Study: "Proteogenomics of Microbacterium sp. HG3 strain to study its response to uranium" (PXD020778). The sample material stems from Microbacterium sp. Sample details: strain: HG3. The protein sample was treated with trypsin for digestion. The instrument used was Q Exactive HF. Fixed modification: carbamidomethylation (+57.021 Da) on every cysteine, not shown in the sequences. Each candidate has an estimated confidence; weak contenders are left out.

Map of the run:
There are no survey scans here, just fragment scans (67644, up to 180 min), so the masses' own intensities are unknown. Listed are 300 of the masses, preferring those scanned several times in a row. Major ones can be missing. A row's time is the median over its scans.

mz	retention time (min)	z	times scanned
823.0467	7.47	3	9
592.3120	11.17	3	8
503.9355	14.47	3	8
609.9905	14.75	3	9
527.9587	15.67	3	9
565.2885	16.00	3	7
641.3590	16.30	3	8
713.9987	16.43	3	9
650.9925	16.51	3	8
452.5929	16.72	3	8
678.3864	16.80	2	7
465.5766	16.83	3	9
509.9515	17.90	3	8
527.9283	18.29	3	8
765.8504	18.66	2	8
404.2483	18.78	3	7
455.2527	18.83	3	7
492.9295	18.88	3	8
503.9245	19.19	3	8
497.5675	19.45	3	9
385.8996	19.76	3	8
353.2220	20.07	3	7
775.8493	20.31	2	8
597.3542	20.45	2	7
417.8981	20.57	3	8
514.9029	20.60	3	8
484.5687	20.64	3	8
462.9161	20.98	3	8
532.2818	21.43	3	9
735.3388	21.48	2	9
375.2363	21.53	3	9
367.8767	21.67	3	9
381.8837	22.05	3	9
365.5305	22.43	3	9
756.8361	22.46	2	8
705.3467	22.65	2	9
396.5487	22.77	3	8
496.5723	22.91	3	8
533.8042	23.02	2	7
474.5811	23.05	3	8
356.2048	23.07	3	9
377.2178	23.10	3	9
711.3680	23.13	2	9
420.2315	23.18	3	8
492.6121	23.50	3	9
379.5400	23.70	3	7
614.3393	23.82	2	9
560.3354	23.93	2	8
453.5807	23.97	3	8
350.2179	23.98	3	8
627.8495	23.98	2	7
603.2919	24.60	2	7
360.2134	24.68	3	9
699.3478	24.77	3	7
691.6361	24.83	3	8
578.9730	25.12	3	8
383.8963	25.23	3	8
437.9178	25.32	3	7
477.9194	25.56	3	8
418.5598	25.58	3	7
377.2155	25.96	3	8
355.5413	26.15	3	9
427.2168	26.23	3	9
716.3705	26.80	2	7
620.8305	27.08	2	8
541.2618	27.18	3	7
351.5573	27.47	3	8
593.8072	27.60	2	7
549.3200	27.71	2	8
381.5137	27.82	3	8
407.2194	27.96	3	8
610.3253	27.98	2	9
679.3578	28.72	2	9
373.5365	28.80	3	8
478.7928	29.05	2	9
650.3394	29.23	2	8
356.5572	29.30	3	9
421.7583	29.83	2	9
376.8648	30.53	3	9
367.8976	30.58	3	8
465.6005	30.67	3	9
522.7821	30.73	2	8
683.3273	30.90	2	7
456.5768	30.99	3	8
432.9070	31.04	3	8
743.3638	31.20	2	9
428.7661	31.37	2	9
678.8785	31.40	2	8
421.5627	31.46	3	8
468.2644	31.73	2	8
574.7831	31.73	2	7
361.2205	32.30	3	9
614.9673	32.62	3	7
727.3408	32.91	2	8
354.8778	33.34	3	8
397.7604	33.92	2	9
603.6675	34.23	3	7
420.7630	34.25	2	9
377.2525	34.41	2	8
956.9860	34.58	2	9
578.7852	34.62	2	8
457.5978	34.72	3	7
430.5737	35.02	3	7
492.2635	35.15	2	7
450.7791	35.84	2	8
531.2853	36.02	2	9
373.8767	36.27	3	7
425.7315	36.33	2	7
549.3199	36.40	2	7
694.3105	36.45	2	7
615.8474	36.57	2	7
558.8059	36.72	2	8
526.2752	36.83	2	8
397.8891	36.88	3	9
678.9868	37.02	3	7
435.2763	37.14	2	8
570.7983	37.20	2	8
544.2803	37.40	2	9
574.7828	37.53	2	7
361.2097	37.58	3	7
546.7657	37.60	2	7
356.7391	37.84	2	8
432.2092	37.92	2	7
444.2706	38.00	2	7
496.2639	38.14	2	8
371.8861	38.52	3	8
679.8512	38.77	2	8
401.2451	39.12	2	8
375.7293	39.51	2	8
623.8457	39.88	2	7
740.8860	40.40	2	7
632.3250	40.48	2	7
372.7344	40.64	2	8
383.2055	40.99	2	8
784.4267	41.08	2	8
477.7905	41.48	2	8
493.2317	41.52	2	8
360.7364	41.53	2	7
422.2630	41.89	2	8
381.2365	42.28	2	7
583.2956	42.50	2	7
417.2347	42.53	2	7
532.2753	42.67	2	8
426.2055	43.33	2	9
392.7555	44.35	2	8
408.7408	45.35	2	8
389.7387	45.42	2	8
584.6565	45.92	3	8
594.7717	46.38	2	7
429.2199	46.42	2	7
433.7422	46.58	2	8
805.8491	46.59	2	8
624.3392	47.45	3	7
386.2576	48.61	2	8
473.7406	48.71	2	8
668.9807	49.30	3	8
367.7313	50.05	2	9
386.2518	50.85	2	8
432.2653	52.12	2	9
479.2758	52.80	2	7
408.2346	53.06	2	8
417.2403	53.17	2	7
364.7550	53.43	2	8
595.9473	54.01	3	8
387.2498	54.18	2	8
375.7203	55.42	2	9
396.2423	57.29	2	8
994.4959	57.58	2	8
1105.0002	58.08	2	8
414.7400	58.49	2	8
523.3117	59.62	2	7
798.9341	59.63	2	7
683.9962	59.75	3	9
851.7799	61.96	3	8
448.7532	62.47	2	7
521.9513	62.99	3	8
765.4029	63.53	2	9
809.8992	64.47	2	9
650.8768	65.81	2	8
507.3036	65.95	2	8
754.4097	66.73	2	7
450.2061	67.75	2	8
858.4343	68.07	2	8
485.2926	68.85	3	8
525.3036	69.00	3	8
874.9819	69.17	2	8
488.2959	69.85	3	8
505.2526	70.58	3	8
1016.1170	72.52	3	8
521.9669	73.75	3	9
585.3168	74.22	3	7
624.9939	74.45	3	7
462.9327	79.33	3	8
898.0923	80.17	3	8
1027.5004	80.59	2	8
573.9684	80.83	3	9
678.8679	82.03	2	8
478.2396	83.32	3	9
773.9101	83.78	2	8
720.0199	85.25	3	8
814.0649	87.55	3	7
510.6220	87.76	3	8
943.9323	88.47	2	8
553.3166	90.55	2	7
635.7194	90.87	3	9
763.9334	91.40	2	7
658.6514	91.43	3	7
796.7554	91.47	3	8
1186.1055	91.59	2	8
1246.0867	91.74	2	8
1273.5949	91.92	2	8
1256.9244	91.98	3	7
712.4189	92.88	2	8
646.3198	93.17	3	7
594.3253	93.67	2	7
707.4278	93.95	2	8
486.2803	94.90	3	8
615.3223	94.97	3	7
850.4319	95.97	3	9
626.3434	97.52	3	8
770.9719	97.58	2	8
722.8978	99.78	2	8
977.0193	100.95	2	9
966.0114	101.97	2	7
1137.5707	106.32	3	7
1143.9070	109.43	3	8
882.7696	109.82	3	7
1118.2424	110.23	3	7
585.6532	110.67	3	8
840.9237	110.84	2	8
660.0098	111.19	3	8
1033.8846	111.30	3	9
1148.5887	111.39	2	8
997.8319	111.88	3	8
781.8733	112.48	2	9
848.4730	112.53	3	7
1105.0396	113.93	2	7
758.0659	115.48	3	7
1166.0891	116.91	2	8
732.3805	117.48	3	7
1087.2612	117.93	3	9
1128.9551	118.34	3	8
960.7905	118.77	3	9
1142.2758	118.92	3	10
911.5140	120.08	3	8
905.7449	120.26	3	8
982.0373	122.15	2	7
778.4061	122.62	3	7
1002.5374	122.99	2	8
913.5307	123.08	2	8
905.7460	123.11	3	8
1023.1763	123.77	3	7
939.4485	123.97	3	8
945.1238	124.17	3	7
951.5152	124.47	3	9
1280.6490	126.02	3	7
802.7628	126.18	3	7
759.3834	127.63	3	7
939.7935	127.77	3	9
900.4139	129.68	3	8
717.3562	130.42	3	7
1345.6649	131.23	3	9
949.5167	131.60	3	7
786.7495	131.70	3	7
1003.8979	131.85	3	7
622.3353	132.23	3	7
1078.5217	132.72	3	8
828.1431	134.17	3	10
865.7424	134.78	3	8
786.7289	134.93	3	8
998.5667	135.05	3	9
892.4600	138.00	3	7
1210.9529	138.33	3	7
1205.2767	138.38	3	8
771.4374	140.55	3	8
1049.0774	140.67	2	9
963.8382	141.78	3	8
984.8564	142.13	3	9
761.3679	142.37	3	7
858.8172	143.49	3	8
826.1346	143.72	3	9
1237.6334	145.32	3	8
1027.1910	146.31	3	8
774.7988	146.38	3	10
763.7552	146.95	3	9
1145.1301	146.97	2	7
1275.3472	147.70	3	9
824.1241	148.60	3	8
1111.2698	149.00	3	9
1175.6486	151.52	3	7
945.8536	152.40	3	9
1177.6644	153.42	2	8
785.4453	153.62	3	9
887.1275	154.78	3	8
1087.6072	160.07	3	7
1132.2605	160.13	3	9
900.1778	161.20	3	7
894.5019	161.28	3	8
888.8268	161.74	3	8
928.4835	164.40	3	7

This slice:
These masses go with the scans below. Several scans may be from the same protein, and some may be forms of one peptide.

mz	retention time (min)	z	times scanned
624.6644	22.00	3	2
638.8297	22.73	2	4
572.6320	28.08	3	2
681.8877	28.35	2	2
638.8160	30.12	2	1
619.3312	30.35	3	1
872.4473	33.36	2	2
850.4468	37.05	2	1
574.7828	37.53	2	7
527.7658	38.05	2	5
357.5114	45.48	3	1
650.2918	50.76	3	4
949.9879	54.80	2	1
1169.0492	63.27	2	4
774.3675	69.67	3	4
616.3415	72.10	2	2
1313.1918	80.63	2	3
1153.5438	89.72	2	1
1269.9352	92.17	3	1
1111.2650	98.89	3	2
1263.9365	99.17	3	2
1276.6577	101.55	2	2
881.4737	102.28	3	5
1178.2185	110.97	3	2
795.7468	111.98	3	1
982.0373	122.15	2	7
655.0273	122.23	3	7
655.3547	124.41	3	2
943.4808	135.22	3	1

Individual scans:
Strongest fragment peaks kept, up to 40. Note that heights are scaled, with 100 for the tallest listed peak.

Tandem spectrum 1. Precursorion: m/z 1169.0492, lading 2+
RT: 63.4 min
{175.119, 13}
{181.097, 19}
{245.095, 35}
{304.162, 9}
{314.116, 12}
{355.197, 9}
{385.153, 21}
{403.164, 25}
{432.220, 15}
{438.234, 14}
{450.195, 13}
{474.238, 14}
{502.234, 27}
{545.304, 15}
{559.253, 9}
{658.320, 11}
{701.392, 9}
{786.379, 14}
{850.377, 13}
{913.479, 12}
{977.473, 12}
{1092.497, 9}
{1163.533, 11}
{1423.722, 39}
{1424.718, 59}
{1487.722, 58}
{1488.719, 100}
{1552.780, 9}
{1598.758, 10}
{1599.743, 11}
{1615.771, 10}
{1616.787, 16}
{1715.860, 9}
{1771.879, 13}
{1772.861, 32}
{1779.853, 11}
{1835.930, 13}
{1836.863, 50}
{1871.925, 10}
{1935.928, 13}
Fragment assignments: 175.119 y1; 304.162 y2; 432.220 y3; 545.304 y4; 701.392 y6; 977.473 y8; 1092.497 y9; 1163.533 y10; 1487.722 y13; 1615.771 y14; 245.095 b2; 403.164 b4; 502.234 b5; 559.253 b6; 850.377 b8; 913.479 y8-CH4SO; 1423.722 y13-CH4SO; 1598.758 y14-NH3; 181.097 b2-CH4SO; 314.116 b3-H2O; 385.153 b4-H2O; 438.234 b5-CH4SO; 658.320 b7-CH4SO; 786.379 b8-CH4SO; 474.238 a5; 355.197 int. PSAV; 1424.718 y13-CH4SO 13C; 1488.719 y13 13C; 1616.787 y14 13C
Call: M[Oxidation]PSAVGYQPNLADEM[Oxidation]GVLQER, confident, 99%
From: F0F1 ATP synthase subunit beta (atpD, A0ACD4B2A3, Microbacterium maritypicum)

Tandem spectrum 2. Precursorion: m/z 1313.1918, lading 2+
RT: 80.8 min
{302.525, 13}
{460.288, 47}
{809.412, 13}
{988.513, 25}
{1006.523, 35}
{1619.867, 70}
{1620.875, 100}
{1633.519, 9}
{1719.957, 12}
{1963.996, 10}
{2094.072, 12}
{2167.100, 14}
Fragment assignments: 460.288 y4; 809.412 y7; 1619.867 y14; 1006.523 b10; 988.513 b10-H2O; 1620.875 y14 13C
Call: KFTGVEGSTVPLKETIESFDAITR, tentative, 60%
From: F0F1 ATP synthase subunit beta (atpD, A0ACD4B2A3, Microbacterium maritypicum), if the peptide is right

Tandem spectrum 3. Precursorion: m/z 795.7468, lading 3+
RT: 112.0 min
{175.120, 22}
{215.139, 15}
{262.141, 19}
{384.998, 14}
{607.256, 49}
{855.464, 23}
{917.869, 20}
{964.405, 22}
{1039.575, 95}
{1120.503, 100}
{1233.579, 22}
Fragment assignments: 262.141 y2; 607.256 y5; 964.405 y8; 1120.503 y10; 1233.579 y11; 855.464 b7; 1039.575 b9
Call: NKELQEIIAILGVDELSEEDK, fairly confident, 90%
From: F0F1 ATP synthase subunit beta (atpD, A0ACD4B2A3, Microbacterium maritypicum)

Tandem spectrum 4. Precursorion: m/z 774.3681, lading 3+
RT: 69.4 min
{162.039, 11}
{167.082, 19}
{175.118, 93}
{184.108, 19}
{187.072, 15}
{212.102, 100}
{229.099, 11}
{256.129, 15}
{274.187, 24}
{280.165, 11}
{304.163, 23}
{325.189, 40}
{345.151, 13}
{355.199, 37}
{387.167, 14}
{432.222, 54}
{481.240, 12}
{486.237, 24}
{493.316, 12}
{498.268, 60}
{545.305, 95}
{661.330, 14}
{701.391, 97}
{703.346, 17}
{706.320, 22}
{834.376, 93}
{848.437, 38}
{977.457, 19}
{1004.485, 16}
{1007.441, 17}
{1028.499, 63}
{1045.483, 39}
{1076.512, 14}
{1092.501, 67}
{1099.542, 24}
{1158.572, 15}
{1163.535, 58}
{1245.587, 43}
Relative to scan 1, this peptide measures about 16.00 Da lighter. Recurring here: that scan's y1, y2, y3, y4, y6, y8, y9 and y10. Shifted by that mass: scan 1's b2 to 229.099, b4 to 387.167, b5 to 486.237, b8 to 834.376.
Fragment assignments: 175.118 y1; 304.163 y2; 432.222 y3; 545.305 y4; 701.391 y6; 848.437 y7; 977.457 y8; 1092.501 y9; 1163.535 y10; 229.099 b2; 387.167 b4; 486.237 b5; 706.320 b7; 834.376 b8; 1045.483 b10; 1158.572 b11; 1028.499 y9-CH4SO; 1099.542 y10-CH4SO; 184.108 int. PN-CO; 187.072 int. AD; 212.102 int. PN; 256.129 int. PSA; 325.189 int. PNL; 355.199 int. PSAV
Call: MPSAVGYQPNLADEM[Oxidation]GVLQER, confident, 99%
From: F0F1 ATP synthase subunit beta (atpD, A0ACD4B2A3, Microbacterium maritypicum)

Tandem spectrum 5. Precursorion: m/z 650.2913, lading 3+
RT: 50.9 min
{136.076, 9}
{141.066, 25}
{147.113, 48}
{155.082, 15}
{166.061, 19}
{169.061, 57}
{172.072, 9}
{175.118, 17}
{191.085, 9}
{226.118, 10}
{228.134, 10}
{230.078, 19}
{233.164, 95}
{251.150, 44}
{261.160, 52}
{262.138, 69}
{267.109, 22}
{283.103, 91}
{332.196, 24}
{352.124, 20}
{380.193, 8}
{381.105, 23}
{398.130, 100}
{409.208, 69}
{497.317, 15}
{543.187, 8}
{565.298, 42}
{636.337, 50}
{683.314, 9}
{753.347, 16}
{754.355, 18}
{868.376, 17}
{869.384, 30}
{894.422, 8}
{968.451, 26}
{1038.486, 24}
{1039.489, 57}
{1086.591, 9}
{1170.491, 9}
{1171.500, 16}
Fragment assignments: 147.113 y1; 262.138 y2; 409.208 y3; 565.298 y5; 636.337 y6; 894.422 y8; 1170.491 y10; 169.061 b2-H2O; 283.103 b3-H2O; 398.130 b4-H2O; 172.072 int. GN; 228.134 int. AGV; 230.078 int. ND; 251.150 int. IH; 267.109 int. HE; 380.193 int. IHE; 543.187 int. HEM[Oxidation]E
Call: EGNDLIHEM[Oxidation]EEAGVFDK, fairly confident, 90%
From: F0F1 ATP synthase subunit beta (atpD, A0ACD4B2A3, Microbacterium maritypicum)
Further peaks fit a co-eluting peptide: FIAVDAADRASY, 2+, precursor 649.82. Ions: 261.160 b2; 332.196 b3; 753.347 y7; 868.376 y8; 1038.486 y10

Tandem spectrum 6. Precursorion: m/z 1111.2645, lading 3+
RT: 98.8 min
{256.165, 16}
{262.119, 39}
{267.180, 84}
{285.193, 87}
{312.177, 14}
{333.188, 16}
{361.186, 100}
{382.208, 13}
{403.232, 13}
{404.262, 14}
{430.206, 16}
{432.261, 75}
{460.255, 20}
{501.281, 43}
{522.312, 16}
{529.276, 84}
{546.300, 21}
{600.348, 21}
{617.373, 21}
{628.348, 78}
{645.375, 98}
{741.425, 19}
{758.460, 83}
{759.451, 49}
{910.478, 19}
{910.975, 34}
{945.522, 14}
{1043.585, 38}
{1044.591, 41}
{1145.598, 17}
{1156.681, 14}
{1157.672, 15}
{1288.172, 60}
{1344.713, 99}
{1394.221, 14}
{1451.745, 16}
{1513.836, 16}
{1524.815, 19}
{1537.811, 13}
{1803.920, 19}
Fragment assignments: 312.177 y2; 522.312 y4; 910.478 y15^2; 285.193 b3; 432.261 b4; 546.300 b5; 645.375 b6; 758.460 b7; 1043.585 b10; 1156.681 b11; 267.180 b3-H2O; 529.276 b5-NH3; 628.348 b6-NH3; 741.425 b7-NH3; 262.119 int. FN; 361.186 int. VFN; 460.255 int. VFNV; 910.975 y15^2 13C; 1044.591 b10 13C
Call: GKVFNVIGEVLNLEPGETIEVTERWPIHR, fairly confident, 90%
From: F0F1 ATP synthase subunit beta (atpD, A0ACD4B2A3, Microbacterium maritypicum)

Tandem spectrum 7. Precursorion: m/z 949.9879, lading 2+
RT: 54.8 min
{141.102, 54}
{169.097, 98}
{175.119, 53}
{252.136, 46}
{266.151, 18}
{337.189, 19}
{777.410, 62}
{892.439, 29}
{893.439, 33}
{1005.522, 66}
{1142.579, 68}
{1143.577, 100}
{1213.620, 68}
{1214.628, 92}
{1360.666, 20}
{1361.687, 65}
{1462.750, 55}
Fragment assignments: 175.119 y1; 777.410 y7; 892.439 y8; 1005.522 y9; 1142.579 y10; 1213.620 y11; 169.097 b2; 266.151 b3; 337.189 b4; 141.102 a2; 893.439 y8 13C; 1214.628 y11 13C
Call: PAPATTFAHLDATTELSR, confident, 99%
From: F0F1 ATP synthase subunit beta (atpD, A0ACD4B2A3, Microbacterium maritypicum)

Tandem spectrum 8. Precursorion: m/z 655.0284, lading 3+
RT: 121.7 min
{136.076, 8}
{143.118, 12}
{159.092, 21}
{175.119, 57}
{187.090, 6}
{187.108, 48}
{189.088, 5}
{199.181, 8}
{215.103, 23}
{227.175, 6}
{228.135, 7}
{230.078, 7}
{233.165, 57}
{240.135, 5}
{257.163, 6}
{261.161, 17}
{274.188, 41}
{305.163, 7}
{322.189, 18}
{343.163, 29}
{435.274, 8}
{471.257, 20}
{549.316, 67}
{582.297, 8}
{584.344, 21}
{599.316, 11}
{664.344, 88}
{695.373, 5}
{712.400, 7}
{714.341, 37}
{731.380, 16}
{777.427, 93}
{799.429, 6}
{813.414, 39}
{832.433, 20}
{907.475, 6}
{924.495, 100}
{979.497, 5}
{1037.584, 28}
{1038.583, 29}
Fragment assignments: 175.119 y1; 322.189 y2; 435.274 y3; 549.316 y4; 664.344 y5; 777.427 y6; 924.495 y7; 1037.584 y8; 215.103 b2; 343.163 b3; 471.257 b4; 599.316 b5; 714.341 b6; 813.414 b7; 305.163 y2-NH3; 907.475 y7-NH3; 187.108 a2; 199.181 int. LL-CO; 227.175 int. LL; 228.135 int. VQ; 230.078 int. DN; 233.165 int. LF-CO; 257.163 int. QK; 261.161 int. LF; 1038.583 y8 13C
Call: DVQKQDVLLFIDNIFR, confident, 99%
From: F0F1 ATP synthase subunit beta (atpD, A0ACD4B2A3, Microbacterium maritypicum)

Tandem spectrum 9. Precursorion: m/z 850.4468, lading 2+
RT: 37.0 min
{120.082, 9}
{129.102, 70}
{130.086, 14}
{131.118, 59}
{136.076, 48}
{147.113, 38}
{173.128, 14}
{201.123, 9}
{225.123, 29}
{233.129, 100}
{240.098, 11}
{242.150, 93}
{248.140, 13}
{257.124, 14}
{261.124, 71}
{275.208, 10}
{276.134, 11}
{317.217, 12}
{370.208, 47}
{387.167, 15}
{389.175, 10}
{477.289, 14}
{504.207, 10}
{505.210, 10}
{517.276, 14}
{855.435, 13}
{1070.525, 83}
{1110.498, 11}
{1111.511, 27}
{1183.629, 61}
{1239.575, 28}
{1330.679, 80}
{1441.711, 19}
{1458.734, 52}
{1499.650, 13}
Fragment assignments: 147.113 y1; 275.208 y2; 477.289 y4; 855.435 y7; 1070.525 y9; 1183.629 y10; 1330.679 y11; 1458.734 y12; 242.150 b2; 370.208 b3; 517.276 b4; 129.102 y1-H2O; 130.086 y1-NH3; 1441.711 y12-NH3; 225.123 b2-NH3; 173.128 int. LS-CO; 201.123 int. LS; 248.140 int. QF-CO; 257.124 int. QQ; 276.134 int. QF; 120.082 Imm-F; 136.076 Imm-Y
Call: IQQFLSQNTYMAKK, confident, 99%
From: F0F1 ATP synthase subunit beta (atpD, A0ACD4B2A3, Microbacterium maritypicum)

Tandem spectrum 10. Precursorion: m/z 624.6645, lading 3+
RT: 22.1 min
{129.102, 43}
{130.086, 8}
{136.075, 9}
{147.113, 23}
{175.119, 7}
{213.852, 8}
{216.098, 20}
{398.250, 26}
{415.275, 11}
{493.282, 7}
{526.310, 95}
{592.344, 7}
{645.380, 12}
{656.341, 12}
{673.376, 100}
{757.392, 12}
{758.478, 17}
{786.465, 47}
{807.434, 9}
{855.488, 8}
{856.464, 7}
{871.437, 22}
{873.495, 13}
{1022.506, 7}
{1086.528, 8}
Fragment assignments: 147.113 y1; 493.282 y4; 656.341 y5; 757.392 y6; 871.437 y7; 1086.528 y9; 398.250 b3; 526.310 b4; 673.376 b5; 786.465 b6; 873.495 b7; 129.102 y1-H2O; 130.086 y1-NH3; 592.344 y5-CH4SO; 807.434 y7-CH4SO; 855.488 b7-H2O; 856.464 b7-NH3; 645.380 a5; 216.098 int. SQ; 136.075 Imm-Y
Call: RIQQFLSQNTYM[Oxidation]AKK, confident, 99%
From: F0F1 ATP synthase subunit beta (atpD, A0ACD4B2A3, Microbacterium maritypicum)

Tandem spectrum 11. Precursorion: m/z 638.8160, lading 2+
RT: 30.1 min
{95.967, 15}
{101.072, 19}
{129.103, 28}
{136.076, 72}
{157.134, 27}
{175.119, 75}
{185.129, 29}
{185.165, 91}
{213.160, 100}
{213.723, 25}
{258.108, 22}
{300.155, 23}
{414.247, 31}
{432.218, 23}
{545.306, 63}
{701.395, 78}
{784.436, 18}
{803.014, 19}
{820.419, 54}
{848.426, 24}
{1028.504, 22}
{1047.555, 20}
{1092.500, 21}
Against scan 4, this peptide measures about 1044.47 Da lighter. The peaks in common include that scan's y1, y3, y4, y6, y7 and y9.
Fragment assignments: 175.119 y1; 432.218 y3; 545.306 y4; 701.395 y6; 848.426 y7; 1092.500 y9; 185.129 b2; 300.155 b3; 784.436 y7-CH4SO; 1028.504 y9-CH4SO; 157.134 a2; 185.165 int. VL-CO; 213.160 int. VL; 258.108 int. QE; 101.072 Imm-Q
Call: LADEM[Oxidation]GVLQER, confident, 99%
From: F0F1 ATP synthase subunit beta (atpD, A0ACD4B2A3, Microbacterium maritypicum)

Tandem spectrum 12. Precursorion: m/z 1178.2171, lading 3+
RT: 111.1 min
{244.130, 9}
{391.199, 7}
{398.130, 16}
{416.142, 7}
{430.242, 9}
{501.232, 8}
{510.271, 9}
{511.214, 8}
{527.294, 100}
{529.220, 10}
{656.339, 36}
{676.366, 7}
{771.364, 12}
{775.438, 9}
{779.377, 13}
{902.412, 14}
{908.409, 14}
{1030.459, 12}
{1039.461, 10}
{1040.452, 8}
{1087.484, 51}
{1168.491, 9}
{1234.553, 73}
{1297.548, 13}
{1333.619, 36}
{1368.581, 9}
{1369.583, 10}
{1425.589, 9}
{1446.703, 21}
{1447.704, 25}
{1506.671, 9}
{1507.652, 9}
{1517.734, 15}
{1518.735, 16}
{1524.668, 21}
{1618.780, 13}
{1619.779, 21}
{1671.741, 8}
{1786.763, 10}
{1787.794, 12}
Fragment assignments: 430.242 y4; 527.294 y5; 656.339 y6; 771.364 y7; 902.412 y8; 1030.459 y9; 1087.484 y10; 1234.553 y11; 1333.619 y12; 1446.703 y13; 1517.734 y14; 1618.780 y15; 416.142 b4; 529.220 b5; 779.377 b7; 908.409 b8; 1039.461 b9; 1168.491 b10; 1297.548 b11; 1368.581 b12; 1425.589 b13; 1524.668 b14; 1671.741 b15; 1786.763 b16; 510.271 y5-NH3; 398.130 b4-H2O; 511.214 b5-H2O; 1506.671 b14-H2O; 1507.652 b14-NH3; 501.232 a5; 244.130 int. DK; 391.199 int. FDK; 1369.583 b12 13C; 1447.704 y13 13C; 1518.735 y14 13C; 1619.779 y15 13C
Call: EGNDLIHEMEEAGVFDKTALVFGQMDEPPGTR, confident, 99%
From: F0F1 ATP synthase subunit beta (atpD, A0ACD4B2A3, Microbacterium maritypicum)

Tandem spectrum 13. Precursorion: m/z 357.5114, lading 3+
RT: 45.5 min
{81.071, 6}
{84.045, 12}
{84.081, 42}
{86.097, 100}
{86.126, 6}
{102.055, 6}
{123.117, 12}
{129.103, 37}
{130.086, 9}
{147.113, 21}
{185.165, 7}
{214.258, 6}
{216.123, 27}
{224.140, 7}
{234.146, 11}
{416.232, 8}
Fragment assignments: 147.113 y1; 129.103 y1-H2O; 130.086 y1-NH3; 84.045 Imm-E-H2O; 84.081 Imm-K-NH3; 86.097 Imm-L/I; 102.055 Imm-E
Call: TQM[Oxidation]FETGIK, tentative, 60%
From: F0F1 ATP synthase subunit beta (atpD, A0ACD4B2A3, Microbacterium maritypicum), if the peptide is right

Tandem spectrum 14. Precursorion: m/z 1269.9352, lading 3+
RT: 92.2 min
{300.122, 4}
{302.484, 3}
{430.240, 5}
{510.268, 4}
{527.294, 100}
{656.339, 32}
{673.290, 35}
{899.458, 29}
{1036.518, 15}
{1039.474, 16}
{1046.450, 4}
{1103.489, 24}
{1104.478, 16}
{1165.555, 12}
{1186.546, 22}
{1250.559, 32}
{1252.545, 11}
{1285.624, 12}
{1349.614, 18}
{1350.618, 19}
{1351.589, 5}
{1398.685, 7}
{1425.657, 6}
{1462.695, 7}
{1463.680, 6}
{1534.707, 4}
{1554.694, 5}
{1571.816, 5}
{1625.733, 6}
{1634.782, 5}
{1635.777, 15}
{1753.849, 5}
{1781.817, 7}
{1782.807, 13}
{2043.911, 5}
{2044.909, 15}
Fragment assignments: 430.240 y4; 527.294 y5; 656.339 y6; 1046.450 y9; 1103.489 y10; 1250.559 y11; 1349.614 y12; 1462.695 y13; 1634.782 y15; 673.290 b6; 899.458 b8; 1036.518 b9; 1165.555 b10; 1425.657 b12; 1554.694 b13; 1625.733 b14; 1781.817 b16; 2043.911 b18; 510.268 y5-NH3; 1186.546 y11-CH4SO; 1285.624 y12-CH4SO; 1350.618 y12 13C; 1635.777 y15 13C; 1782.807 b16 13C; 2044.909 b18 13C
Call: TREGNDLIHEMEEAGVFDKTALVFGQM[Oxidation]DEPPGTR isolated at M+2, confident, 99%
From: F0F1 ATP synthase subunit beta (atpD, A0ACD4B2A3, Microbacterium maritypicum)

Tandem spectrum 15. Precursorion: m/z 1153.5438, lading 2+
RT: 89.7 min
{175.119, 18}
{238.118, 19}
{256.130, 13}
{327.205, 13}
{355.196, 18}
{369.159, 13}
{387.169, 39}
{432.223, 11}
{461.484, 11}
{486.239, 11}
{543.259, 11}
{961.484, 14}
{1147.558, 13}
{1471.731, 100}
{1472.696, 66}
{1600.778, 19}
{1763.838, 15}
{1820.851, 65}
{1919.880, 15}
Relative to scan 4, this peptide measures about 15.01 Da lighter. Shared peaks include scan 4's b4, b5, y1 and y3.
Fragment assignments: 175.119 y1; 432.223 y3; 961.484 y8; 1147.558 y10; 1471.731 y13; 1600.778 y14; 1763.838 y15; 1820.851 y16; 387.169 b4; 486.239 b5; 543.259 b6; 369.159 b4-H2O; 238.118 int. PSA-H2O; 256.130 int. PSA; 355.196 int. PSAV
Call: MPSAVGYQ[Deamidated]PNLADEMGVLQER, leaning, 65%; or MPSAVGYQPN[Deamidated]LADEMGVLQER, doubtful, 20%
Same sequence; the site is what is uncertain.
From: F0F1 ATP synthase subunit beta (atpD, A0ACD4B2A3, Microbacterium maritypicum)

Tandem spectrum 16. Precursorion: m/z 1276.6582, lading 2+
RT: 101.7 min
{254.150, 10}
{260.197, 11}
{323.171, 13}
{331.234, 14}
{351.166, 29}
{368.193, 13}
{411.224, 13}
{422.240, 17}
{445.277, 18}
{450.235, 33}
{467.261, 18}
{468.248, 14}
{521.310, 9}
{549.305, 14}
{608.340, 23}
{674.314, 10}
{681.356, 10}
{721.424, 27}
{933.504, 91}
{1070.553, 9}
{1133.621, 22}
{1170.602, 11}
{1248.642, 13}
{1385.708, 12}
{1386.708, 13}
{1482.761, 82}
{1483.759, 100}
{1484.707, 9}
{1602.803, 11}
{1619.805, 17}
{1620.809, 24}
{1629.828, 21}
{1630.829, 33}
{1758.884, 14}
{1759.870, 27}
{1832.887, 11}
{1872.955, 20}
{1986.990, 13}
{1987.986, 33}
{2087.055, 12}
Fragment assignments: 260.197 y2; 331.234 y3; 445.277 y4; 608.340 y5; 721.424 y6; 933.504 y8; 1133.621 y10; 1248.642 y11; 1385.708 y12; 1482.761 y13; 1629.828 y14; 1758.884 y15; 1986.990 y17; 368.193 b4; 467.261 b5; 681.356 b7; 1070.553 b10; 1619.805 b15; 351.166 b4-NH3; 450.235 b5-NH3; 549.305 b6-NH3; 254.150 int. GPV; 411.224 int. PVVD; 674.314 int. PDIYNA; 1386.708 y12 13C; 1483.759 y13 13C; 1620.809 b15 13C; 1630.829 y14 13C
Call: VNGPVVDIEFPHDSIPDIYNALK, confident, 99%
From: F0F1 ATP synthase subunit beta (atpD, A0ACD4B2A3, Microbacterium maritypicum)

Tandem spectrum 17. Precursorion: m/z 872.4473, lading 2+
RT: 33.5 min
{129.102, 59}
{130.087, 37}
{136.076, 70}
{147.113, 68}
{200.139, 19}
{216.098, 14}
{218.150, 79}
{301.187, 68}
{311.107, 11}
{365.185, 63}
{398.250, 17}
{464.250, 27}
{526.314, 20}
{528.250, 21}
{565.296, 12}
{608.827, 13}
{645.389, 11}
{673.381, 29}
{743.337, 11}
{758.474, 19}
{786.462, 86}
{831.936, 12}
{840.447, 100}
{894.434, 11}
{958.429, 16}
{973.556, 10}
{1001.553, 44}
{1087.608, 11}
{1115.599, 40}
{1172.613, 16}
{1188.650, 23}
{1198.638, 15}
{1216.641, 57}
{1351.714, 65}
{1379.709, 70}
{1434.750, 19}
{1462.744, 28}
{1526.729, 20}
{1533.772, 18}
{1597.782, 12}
Compared with scan 10, this peptide measures about 128.09 Da lighter. Recurring here: that scan's b3, b4, b5, b6 and y1. Moved by the same mass: that scan's y4 to 365.185 (y3 here), y5 to 528.250 (y4 here), y7 to 743.337 (y6 here), y9 to 958.429 (y8 here).
Fragment assignments: 147.113 y1; 218.150 y2; 365.185 y3; 528.250 y4; 743.337 y6; 958.429 y8; 398.250 b3; 526.314 b4; 673.381 b5; 786.462 b6; 1001.553 b8; 1115.599 b9; 1216.641 b10; 608.827 b10^2; 1379.709 b11; 1526.729 b12; 1597.782 b13; 129.102 y1-H2O; 130.087 y1-NH3; 200.139 y2-H2O; 301.187 y3-CH4SO; 464.250 y4-CH4SO; 565.296 y5-CH4SO; 894.434 y8-CH4SO; 1198.638 b10-H2O; 1462.744 b12-CH4SO; 1533.772 b13-CH4SO; 973.556 a8; 1087.608 a9; 1188.650 a10; 1351.714 a11; 840.447 p-CH4SO^2; 216.098 int. SQ; 311.107 int. YM[Oxidation]; 136.076 Imm-Y
Call: RIQQFLSQNTYM[Oxidation]AK, confident, 99%
From: F0F1 ATP synthase subunit beta (atpD, A0ACD4B2A3, Microbacterium maritypicum)

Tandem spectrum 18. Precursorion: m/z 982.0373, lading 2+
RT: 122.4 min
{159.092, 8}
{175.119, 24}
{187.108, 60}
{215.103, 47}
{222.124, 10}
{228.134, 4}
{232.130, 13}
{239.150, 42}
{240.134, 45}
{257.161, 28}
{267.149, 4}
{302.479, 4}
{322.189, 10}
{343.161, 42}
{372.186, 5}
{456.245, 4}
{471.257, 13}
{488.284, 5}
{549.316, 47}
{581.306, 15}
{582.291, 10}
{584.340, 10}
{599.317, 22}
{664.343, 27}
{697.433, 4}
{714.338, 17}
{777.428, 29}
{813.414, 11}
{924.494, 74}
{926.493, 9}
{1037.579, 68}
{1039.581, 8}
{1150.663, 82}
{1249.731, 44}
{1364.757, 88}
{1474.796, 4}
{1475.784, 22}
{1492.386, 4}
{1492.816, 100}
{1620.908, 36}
Same neutral mass as scan 8, in a different charge state. Recurring here: scan 8's b7, y1, y2, y4, y5, y6, y7 and y8.
Fragment assignments: 175.119 y1; 322.189 y2; 549.316 y4; 664.343 y5; 777.428 y6; 924.494 y7; 1037.579 y8; 1150.663 y9; 1249.731 y10; 1364.757 y11; 1492.816 y12; 1620.908 y13; 215.103 b2; 343.161 b3; 471.257 b4; 599.317 b5; 714.338 b6; 813.414 b7; 926.493 b8; 1039.581 b9; 1474.796 y12-H2O; 1475.784 y12-NH3; 581.306 b5-H2O; 582.291 b5-NH3; 187.108 a2; 228.134 int. VQ; 257.161 int. QK; 372.186 int. KQD; 456.245 int. QDVL
Call: DVQKQDVLLFIDNIFR, confident, 99%
From: F0F1 ATP synthase subunit beta (atpD, A0ACD4B2A3, Microbacterium maritypicum)

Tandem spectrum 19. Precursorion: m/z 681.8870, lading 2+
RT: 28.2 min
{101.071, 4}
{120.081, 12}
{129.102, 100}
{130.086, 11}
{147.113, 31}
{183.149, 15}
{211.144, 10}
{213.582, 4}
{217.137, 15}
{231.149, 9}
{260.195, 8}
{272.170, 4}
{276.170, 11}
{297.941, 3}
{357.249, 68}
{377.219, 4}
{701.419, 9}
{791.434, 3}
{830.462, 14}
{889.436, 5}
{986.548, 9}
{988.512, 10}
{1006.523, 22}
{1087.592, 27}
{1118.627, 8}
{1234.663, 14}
Fragment assignments: 147.113 y1; 260.195 y2; 357.249 y3; 701.419 y7; 830.462 y8; 986.548 y10; 1087.592 y11; 1234.663 y12; 276.170 b2; 377.219 b3; 1006.523 b10; 129.102 y1-H2O; 130.086 y1-NH3; 889.436 b9-H2O; 988.512 b10-H2O; 183.149 int. PI-CO; 211.144 int. PI; 120.081 Imm-F
Call: KFTGVEGSTVPIK, tentative, 50%; or KFTGVEGSTVPLK, tentative, 50%
I/L variants: identical fragment masses.
From: F0F1 ATP synthase subunit beta (atpD, A0ACD4B2A3, Microbacterium maritypicum)

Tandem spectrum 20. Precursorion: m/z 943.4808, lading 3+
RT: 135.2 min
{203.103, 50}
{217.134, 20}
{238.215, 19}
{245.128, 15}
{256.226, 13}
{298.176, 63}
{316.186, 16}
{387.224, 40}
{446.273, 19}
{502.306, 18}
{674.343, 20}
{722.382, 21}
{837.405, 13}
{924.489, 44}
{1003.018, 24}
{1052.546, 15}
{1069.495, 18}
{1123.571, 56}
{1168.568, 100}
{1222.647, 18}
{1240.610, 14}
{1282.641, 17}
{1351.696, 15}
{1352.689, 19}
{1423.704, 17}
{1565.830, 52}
Fragment assignments: 674.343 y6; 924.489 y8; 1052.546 y9; 1123.571 y10; 1222.647 y11; 1351.696 y12; 1565.830 y14; 203.103 b2; 316.186 b3; 387.224 b4; 298.176 b3-H2O; 1352.689 y12 13C
Call: TTIAMGEESTEITLEVAQHLGDDLVR, fairly confident, 90%
From: F0F1 ATP synthase subunit beta (atpD, A0ACD4B2A3, Microbacterium maritypicum)

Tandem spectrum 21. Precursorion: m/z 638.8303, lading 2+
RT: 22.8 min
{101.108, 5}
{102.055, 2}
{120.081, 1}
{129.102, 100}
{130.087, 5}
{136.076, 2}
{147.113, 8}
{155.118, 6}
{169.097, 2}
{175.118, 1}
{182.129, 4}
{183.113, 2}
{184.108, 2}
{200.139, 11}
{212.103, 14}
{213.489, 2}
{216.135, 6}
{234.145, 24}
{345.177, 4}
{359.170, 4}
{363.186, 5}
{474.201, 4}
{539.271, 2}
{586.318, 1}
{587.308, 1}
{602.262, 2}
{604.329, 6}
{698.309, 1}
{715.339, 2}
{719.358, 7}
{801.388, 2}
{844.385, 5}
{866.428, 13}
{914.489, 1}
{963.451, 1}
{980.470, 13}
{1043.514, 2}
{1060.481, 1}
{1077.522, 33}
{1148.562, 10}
Fragment assignments: 147.113 y1; 234.145 y2; 363.186 y3; 604.329 y5; 719.358 y6; 866.428 y7; 980.470 y8; 1077.522 y9; 539.271 y9^2; 1148.562 y10; 200.139 b2; 801.388 b7; 1043.514 b9; 129.102 y1-H2O; 130.087 y1-NH3; 216.135 y2-H2O; 345.177 y3-H2O; 586.318 y5-H2O; 587.308 y5-NH3; 963.451 y8-NH3; 182.129 b2-H2O; 183.113 b2-NH3; 101.108 a1; 169.097 int. AP; 184.108 int. PN-CO; 212.103 int. PN; 359.170 int. PNF; 474.201 int. PNFD; 602.262 int. PNFDQ; 715.339 int. PNFDQL; 102.055 Imm-E; 120.081 Imm-F
Call: KAPNFDQLESK, confident, 99%
From: F0F1 ATP synthase subunit beta (atpD, A0ACD4B2A3, Microbacterium maritypicum)

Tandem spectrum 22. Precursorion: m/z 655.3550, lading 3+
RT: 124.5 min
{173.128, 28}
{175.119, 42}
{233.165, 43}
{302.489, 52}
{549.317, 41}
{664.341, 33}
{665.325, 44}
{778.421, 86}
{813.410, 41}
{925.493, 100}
Fragment assignments: 175.119 y1; 665.325 y5; 813.410 b7
Call: DVQKQDVLLFIDN[Deamidated]IFR, tentative, 45%
From: F0F1 ATP synthase subunit beta (atpD, A0ACD4B2A3, Microbacterium maritypicum), if the peptide is right

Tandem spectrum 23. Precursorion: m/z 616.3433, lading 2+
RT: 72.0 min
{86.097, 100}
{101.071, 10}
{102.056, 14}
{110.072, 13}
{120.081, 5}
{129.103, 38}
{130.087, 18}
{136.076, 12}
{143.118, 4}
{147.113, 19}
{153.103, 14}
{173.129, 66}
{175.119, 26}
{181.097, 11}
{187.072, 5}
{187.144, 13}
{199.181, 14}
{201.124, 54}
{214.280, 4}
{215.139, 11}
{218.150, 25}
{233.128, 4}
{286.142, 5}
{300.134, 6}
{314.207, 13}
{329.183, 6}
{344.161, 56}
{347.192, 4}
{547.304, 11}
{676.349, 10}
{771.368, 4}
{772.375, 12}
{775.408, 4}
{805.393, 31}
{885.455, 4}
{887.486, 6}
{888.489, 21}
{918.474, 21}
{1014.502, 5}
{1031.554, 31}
Fragment assignments: 175.119 y1; 547.304 y4; 676.349 y5; 805.393 y6; 918.474 y7; 1031.554 y8; 201.124 b2; 314.207 b3; 173.129 a2; 86.097 Imm-L/I; 101.071 Imm-Q; 102.056 Imm-E
Call: TVLIQ[Deamidated]EMIQR, confident, 99%
From: F0F1 ATP synthase subunit beta (atpD, A0ACD4B2A3, Microbacterium maritypicum)

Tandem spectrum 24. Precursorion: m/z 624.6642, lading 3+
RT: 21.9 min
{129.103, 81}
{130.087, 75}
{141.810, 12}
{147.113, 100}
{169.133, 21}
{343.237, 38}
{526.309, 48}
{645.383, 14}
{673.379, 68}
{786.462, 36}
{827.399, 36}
Same precursor as scan 10 and at about the same time. Shared peaks include scan 10's b4, b5, b6 and y1.
Fragment assignments: 147.113 y1; 526.309 b4; 673.379 b5; 786.462 b6; 129.103 y1-H2O; 130.087 y1-NH3; 645.383 a5
Call: RIQQFLSQNTYM[Oxidation]AKK, fairly confident, 90%
From: F0F1 ATP synthase subunit beta (atpD, A0ACD4B2A3, Microbacterium maritypicum)

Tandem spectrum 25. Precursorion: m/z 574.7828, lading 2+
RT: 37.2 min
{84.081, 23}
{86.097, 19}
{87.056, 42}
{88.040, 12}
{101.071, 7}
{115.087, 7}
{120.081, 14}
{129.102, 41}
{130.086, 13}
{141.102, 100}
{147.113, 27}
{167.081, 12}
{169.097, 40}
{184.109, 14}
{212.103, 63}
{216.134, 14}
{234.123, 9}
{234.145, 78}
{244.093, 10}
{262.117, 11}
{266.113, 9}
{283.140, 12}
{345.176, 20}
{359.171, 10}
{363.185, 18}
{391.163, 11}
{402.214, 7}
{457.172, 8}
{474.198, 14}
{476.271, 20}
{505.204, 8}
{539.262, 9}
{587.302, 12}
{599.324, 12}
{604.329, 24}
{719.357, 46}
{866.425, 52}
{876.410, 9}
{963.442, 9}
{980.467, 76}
Relative to scan 21, this peptide measures about 128.10 Da lighter. The peaks in common include scan 21's y1, y2, y3, y5, y6, y7, y8 and y9^2.
Fragment assignments: 147.113 y1; 234.145 y2; 363.185 y3; 476.271 y4; 604.329 y5; 719.357 y6; 866.425 y7; 980.467 y8; 539.262 y9^2; 169.097 b2; 283.140 b3; 129.102 y1-H2O; 130.086 y1-NH3; 216.134 y2-H2O; 345.176 y3-H2O; 587.302 y5-NH3; 963.442 y8-NH3; 266.113 b3-NH3; 141.102 a2; 184.109 int. PN-CO; 212.103 int. PN; 234.123 int. NF-CO; 244.093 int. DQ; 262.117 int. NF; 359.171 int. PNF; 391.163 int. FDQ; 474.198 int. PNFD; 505.204 int. NFDQ; 84.081 Imm-K-NH3; 86.097 Imm-L/I; 87.056 Imm-N; 88.040 Imm-D; 101.071 Imm-Q; 120.081 Imm-F
Call: APNFDQLESK, confident, 99%
From: F0F1 ATP synthase subunit beta (atpD, A0ACD4B2A3, Microbacterium maritypicum)

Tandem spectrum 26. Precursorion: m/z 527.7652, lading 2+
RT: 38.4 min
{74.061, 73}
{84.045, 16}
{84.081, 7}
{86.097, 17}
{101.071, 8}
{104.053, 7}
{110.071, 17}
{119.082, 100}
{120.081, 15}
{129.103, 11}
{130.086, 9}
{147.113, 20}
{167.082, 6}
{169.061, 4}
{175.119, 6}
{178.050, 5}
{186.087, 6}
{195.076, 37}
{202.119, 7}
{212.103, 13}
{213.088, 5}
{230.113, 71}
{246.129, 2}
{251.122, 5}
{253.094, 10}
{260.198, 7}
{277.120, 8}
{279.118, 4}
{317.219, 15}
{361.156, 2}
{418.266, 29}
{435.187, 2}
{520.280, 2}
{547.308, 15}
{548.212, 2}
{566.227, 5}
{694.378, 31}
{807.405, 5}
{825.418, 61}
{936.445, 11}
Fragment assignments: 147.113 y1; 260.198 y2; 317.219 y3; 418.266 y4; 547.308 y5; 694.378 y6; 825.418 y7; 230.113 b2; 361.156 b3; 129.103 y1-H2O; 130.086 y1-NH3; 807.405 y7-H2O; 936.445 y8-NH3; 212.103 b2-H2O; 213.088 b2-NH3; 74.061 a1; 202.119 a2; 251.122 int. MF-CO; 277.120 int. FE; 279.118 int. MF; 435.187 int. FETG; 84.045 Imm-E-H2O; 84.081 Imm-K-NH3; 86.097 Imm-L/I; 101.071 Imm-Q; 104.053 Imm-M; 120.081 Imm-F
Call: TQMFETGIK, confident, 99%
From: F0F1 ATP synthase subunit beta (atpD, A0ACD4B2A3, Microbacterium maritypicum)

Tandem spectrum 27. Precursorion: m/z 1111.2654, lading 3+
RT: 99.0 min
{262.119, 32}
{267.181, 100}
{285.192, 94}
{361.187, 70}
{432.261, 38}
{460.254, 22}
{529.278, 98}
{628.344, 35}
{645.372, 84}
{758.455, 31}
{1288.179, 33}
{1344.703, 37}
The same precursor as scan 6 and at about the same time. Shared peaks include that scan's b3, b4, b6 and b7.
Fragment assignments: 285.192 b3; 432.261 b4; 645.372 b6; 758.455 b7; 267.181 b3-H2O; 529.278 b5-NH3; 628.344 b6-NH3; 262.119 int. FN; 361.187 int. VFN; 460.254 int. VFNV
Call: GKVFNVIGEVLNLEPGETIEVTERWPIHR, tentative, 60%
From: F0F1 ATP synthase subunit beta (atpD, A0ACD4B2A3, Microbacterium maritypicum), if the peptide is right

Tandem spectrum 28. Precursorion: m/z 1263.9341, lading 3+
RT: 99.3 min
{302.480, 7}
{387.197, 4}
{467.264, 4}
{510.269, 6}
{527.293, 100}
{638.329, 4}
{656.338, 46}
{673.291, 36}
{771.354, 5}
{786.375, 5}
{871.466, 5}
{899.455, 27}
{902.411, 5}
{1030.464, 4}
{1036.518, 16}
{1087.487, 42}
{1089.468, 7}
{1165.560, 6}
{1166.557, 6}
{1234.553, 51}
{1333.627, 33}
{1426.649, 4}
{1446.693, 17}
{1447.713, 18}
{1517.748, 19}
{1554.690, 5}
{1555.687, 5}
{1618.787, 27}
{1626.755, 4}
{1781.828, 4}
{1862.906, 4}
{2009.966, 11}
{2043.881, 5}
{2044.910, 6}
Compared with scan 12, the neutral mass is about 257.15 Da heavier. The peaks in common include scan 12's y8, y9, y10, y11, y12, y13, y14 and y15. Moved by the same mass: that scan's b4 to 673.291 (b6 here), b5 to 786.375 (b7 here), b7 to 1036.518 (b9 here), b8 to 1165.560 (b10 here), b11 to 1554.690 (b13 here).
Fragment assignments: 527.293 y5; 656.338 y6; 771.354 y7; 902.411 y8; 1030.464 y9; 1087.487 y10; 1234.553 y11; 1333.627 y12; 1446.693 y13; 1517.748 y14; 1618.787 y15; 387.197 b3; 673.291 b6; 786.375 b7; 899.455 b8; 1036.518 b9; 1165.560 b10; 1554.690 b13; 1781.828 b16; 510.269 y5-NH3; 638.329 y6-H2O; 871.466 a8; 1166.557 b10 13C; 1555.687 b13 13C
Call: TREGNDLIHEMEEAGVFDKTALVFGQMDEPPGTR, confident, 99%
From: F0F1 ATP synthase subunit beta (atpD, A0ACD4B2A3, Microbacterium maritypicum)

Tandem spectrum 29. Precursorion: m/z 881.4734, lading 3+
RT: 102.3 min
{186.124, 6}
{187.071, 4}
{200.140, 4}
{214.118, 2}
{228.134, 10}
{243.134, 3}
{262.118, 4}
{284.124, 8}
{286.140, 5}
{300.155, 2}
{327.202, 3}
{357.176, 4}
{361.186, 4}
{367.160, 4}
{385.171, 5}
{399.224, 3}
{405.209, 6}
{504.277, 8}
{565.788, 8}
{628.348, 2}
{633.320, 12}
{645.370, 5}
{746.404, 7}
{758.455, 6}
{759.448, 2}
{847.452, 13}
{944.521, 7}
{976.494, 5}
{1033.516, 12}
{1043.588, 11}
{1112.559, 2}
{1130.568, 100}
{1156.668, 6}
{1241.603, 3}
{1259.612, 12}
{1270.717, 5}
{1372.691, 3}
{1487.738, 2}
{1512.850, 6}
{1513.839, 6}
Relative to scan 6, the neutral mass is about 689.37 Da lighter. Recurring here: that scan's b6, b7, b10 and b11. Shifted by that mass, divided by the ion's charge: scan 6's y15^2 to 565.788 (y10^2 here).
Fragment assignments: 405.209 y3; 504.277 y4; 633.320 y5; 746.404 y6; 847.452 y7; 976.494 y8; 1033.516 y9; 1130.568 y10; 565.788 y10^2; 1259.612 y11; 1372.691 y12; 186.124 b2; 645.370 b6; 758.455 b7; 944.521 b9; 1043.588 b10; 1156.668 b11; 1270.717 b12; 1512.850 b14; 1112.559 y10-H2O; 1241.603 y11-H2O; 628.348 b6-NH3; 187.071 int. GE; 200.140 int. LN-CO; 214.118 int. NV; 228.134 int. LN; 243.134 int. LE; 262.118 int. FN; 284.124 int. EPG; 286.140 int. GEV; 300.155 int. IGE; 327.202 int. NVI; 357.176 int. NLE; 361.186 int. VFN; 385.171 int. PGET; 399.224 int. VIGE
Call: GKVFNVIGEVLNLEPGETIEVTER, confident, 99%
From: F0F1 ATP synthase subunit beta (atpD, A0ACD4B2A3, Microbacterium maritypicum)

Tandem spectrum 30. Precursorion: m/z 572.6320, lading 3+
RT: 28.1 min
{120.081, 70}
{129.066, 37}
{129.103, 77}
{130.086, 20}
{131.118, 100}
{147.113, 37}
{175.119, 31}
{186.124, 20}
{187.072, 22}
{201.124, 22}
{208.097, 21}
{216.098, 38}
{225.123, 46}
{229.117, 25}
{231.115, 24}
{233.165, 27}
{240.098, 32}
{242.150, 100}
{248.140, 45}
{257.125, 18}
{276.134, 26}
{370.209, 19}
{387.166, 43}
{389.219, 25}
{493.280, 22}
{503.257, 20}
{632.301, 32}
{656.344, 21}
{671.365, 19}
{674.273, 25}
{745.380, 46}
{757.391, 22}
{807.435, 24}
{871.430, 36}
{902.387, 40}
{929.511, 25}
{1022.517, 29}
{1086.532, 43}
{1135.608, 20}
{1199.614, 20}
Relative to scan 9, this peptide measures about 16.00 Da heavier. Recurring here: that scan's b2, b3 and y1. Moved by the same mass: scan 9's y4 to 493.280, y7 to 871.430, y9 to 1086.532, y10 to 1199.614.
Fragment assignments: 147.113 y1; 493.280 y4; 656.344 y5; 757.391 y6; 871.430 y7; 1086.532 y9; 1199.614 y10; 242.150 b2; 370.209 b3; 129.103 y1-H2O; 130.086 y1-NH3; 807.435 y7-CH4SO; 1135.608 y10-CH4SO; 225.123 b2-NH3; 389.219 int. QFL; 120.081 Imm-F
Call: IQQFLSQNTYM[Oxidation]AKK, confident, 99%
From: F0F1 ATP synthase subunit beta (atpD, A0ACD4B2A3, Microbacterium maritypicum)

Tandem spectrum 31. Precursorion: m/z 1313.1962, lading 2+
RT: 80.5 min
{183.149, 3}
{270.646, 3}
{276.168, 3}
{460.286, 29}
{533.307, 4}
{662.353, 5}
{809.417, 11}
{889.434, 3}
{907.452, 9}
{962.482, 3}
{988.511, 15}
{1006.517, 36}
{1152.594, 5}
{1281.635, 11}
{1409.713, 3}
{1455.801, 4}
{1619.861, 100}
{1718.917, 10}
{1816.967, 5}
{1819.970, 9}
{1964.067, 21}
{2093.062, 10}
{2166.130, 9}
Fragment assignments: 460.286 y4; 809.417 y7; 1152.594 y10; 1281.635 y11; 1409.713 y12; 1619.861 y14; 1718.917 y15; 1819.970 y16; 1964.067 y18; 2093.062 y19; 276.168 b2; 533.307 b5; 662.353 b6; 907.452 b9; 1006.517 b10; 1816.967 b17; 2166.130 b20; 889.434 b9-H2O; 988.511 b10-H2O; 1455.801 b14-H2O
Call: KFTGVEGSTVPLKETIESFDAITR, fairly confident, 90%
From: F0F1 ATP synthase subunit beta (atpD, A0ACD4B2A3, Microbacterium maritypicum)

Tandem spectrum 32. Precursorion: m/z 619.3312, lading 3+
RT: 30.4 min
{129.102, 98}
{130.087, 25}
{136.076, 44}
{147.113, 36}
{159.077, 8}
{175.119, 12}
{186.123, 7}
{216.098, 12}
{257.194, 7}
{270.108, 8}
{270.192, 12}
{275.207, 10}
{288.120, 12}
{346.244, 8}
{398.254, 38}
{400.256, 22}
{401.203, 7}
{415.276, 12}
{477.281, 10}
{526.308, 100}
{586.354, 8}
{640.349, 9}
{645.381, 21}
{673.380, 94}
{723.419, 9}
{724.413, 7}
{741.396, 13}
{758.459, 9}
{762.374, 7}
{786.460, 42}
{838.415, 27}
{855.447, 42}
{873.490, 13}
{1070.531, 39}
Relative to scan 24, this peptide measures about 16.00 Da lighter. Shared peaks include scan 24's b4, b5, b6 and y1.
Fragment assignments: 147.113 y1; 275.207 y2; 346.244 y3; 477.281 y4; 640.349 y5; 741.396 y6; 855.447 y7; 1070.531 y9; 270.192 b2; 398.254 b3; 526.308 b4; 673.380 b5; 786.460 b6; 873.490 b7; 129.102 y1-H2O; 130.087 y1-NH3; 257.194 y2-H2O; 838.415 y7-NH3; 645.381 a5; 216.098 int. SQ; 136.076 Imm-Y
Call: RIQQFLSQNTYMAKK, confident, 99%
From: F0F1 ATP synthase subunit beta (atpD, A0ACD4B2A3, Microbacterium maritypicum)
Further peaks fit a co-eluting peptide: ASEILHSVPGVK, 2+, precursor 618.85. Ions: 159.077 b2; 288.120 b3; 400.256 y4; 401.203 b4; 586.354 y6; 723.419 y7

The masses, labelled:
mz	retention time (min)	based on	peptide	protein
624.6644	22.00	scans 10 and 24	RIQQFLSQNTYM[Oxidation]AKK	atpD
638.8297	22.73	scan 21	KAPNFDQLESK	atpD
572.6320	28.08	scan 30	IQQFLSQNTYM[Oxidation]AKK	atpD
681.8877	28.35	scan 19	KFTGVEGSTVPIK (I or L uncertain)	atpD
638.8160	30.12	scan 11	LADEM[Oxidation]GVLQER	atpD
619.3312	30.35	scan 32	RIQQFLSQNTYMAKK	atpD
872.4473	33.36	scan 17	RIQQFLSQNTYM[Oxidation]AK	atpD
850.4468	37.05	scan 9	IQQFLSQNTYMAKK	atpD
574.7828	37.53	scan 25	APNFDQLESK	atpD
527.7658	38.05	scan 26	TQMFETGIK	atpD
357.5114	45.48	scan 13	TQM[Oxidation]FETGIK (uncertain)	atpD, if the peptide is right
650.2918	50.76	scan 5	EGNDLIHEM[Oxidation]EEAGVFDK	atpD
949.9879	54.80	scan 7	PAPATTFAHLDATTELSR	atpD
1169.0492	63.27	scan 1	M[Oxidation]PSAVGYQPNLADEM[Oxidation]GVLQER	atpD
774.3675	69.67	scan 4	MPSAVGYQPNLADEM[Oxidation]GVLQER	atpD
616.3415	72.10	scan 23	TVLIQ[Deamidated]EMIQR	atpD
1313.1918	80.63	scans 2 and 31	KFTGVEGSTVPLKETIESFDAITR	atpD
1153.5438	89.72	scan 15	MPSAVGYQ[Deamidated]PNLADEMGVLQER (site uncertain)	atpD
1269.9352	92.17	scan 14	TREGNDLIHEMEEAGVFDKTALVFGQM[Oxidation]DEPPGTR isolated at M+2	atpD
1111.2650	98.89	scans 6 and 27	GKVFNVIGEVLNLEPGETIEVTERWPIHR	atpD
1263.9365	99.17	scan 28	TREGNDLIHEMEEAGVFDKTALVFGQMDEPPGTR	atpD
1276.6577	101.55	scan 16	VNGPVVDIEFPHDSIPDIYNALK	atpD
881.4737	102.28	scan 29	GKVFNVIGEVLNLEPGETIEVTER	atpD
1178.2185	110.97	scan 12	EGNDLIHEMEEAGVFDKTALVFGQMDEPPGTR	atpD
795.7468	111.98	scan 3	NKELQEIIAILGVDELSEEDK	atpD
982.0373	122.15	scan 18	DVQKQDVLLFIDNIFR	atpD
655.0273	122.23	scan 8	DVQKQDVLLFIDNIFR	atpD
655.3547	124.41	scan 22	DVQKQDVLLFIDN[Deamidated]IFR (only a guess)	atpD, if the peptide is right
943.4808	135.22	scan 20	TTIAMGEESTEITLEVAQHLGDDLVR	atpD

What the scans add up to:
- Scans 1, 3, 4, 5, 6, 7, 8, 9, 10, 11, 12, 14, 15, 16, 17, 18, 19, 20, 21, 23, 24, 25, 26, 28, 29, 30, 31 and 32: 21 peptides of F0F1 ATP synthase subunit beta (atpD, A0ACD4B2A3, Microbacterium maritypicum). These scans cover residues 21-69, 102-150, 175-184, 202-235, 251-266, 281-301, 326-343, 387-407 and 415-452 of its 484 residues. Scans 2, 13, 22 and 27 may belong here too.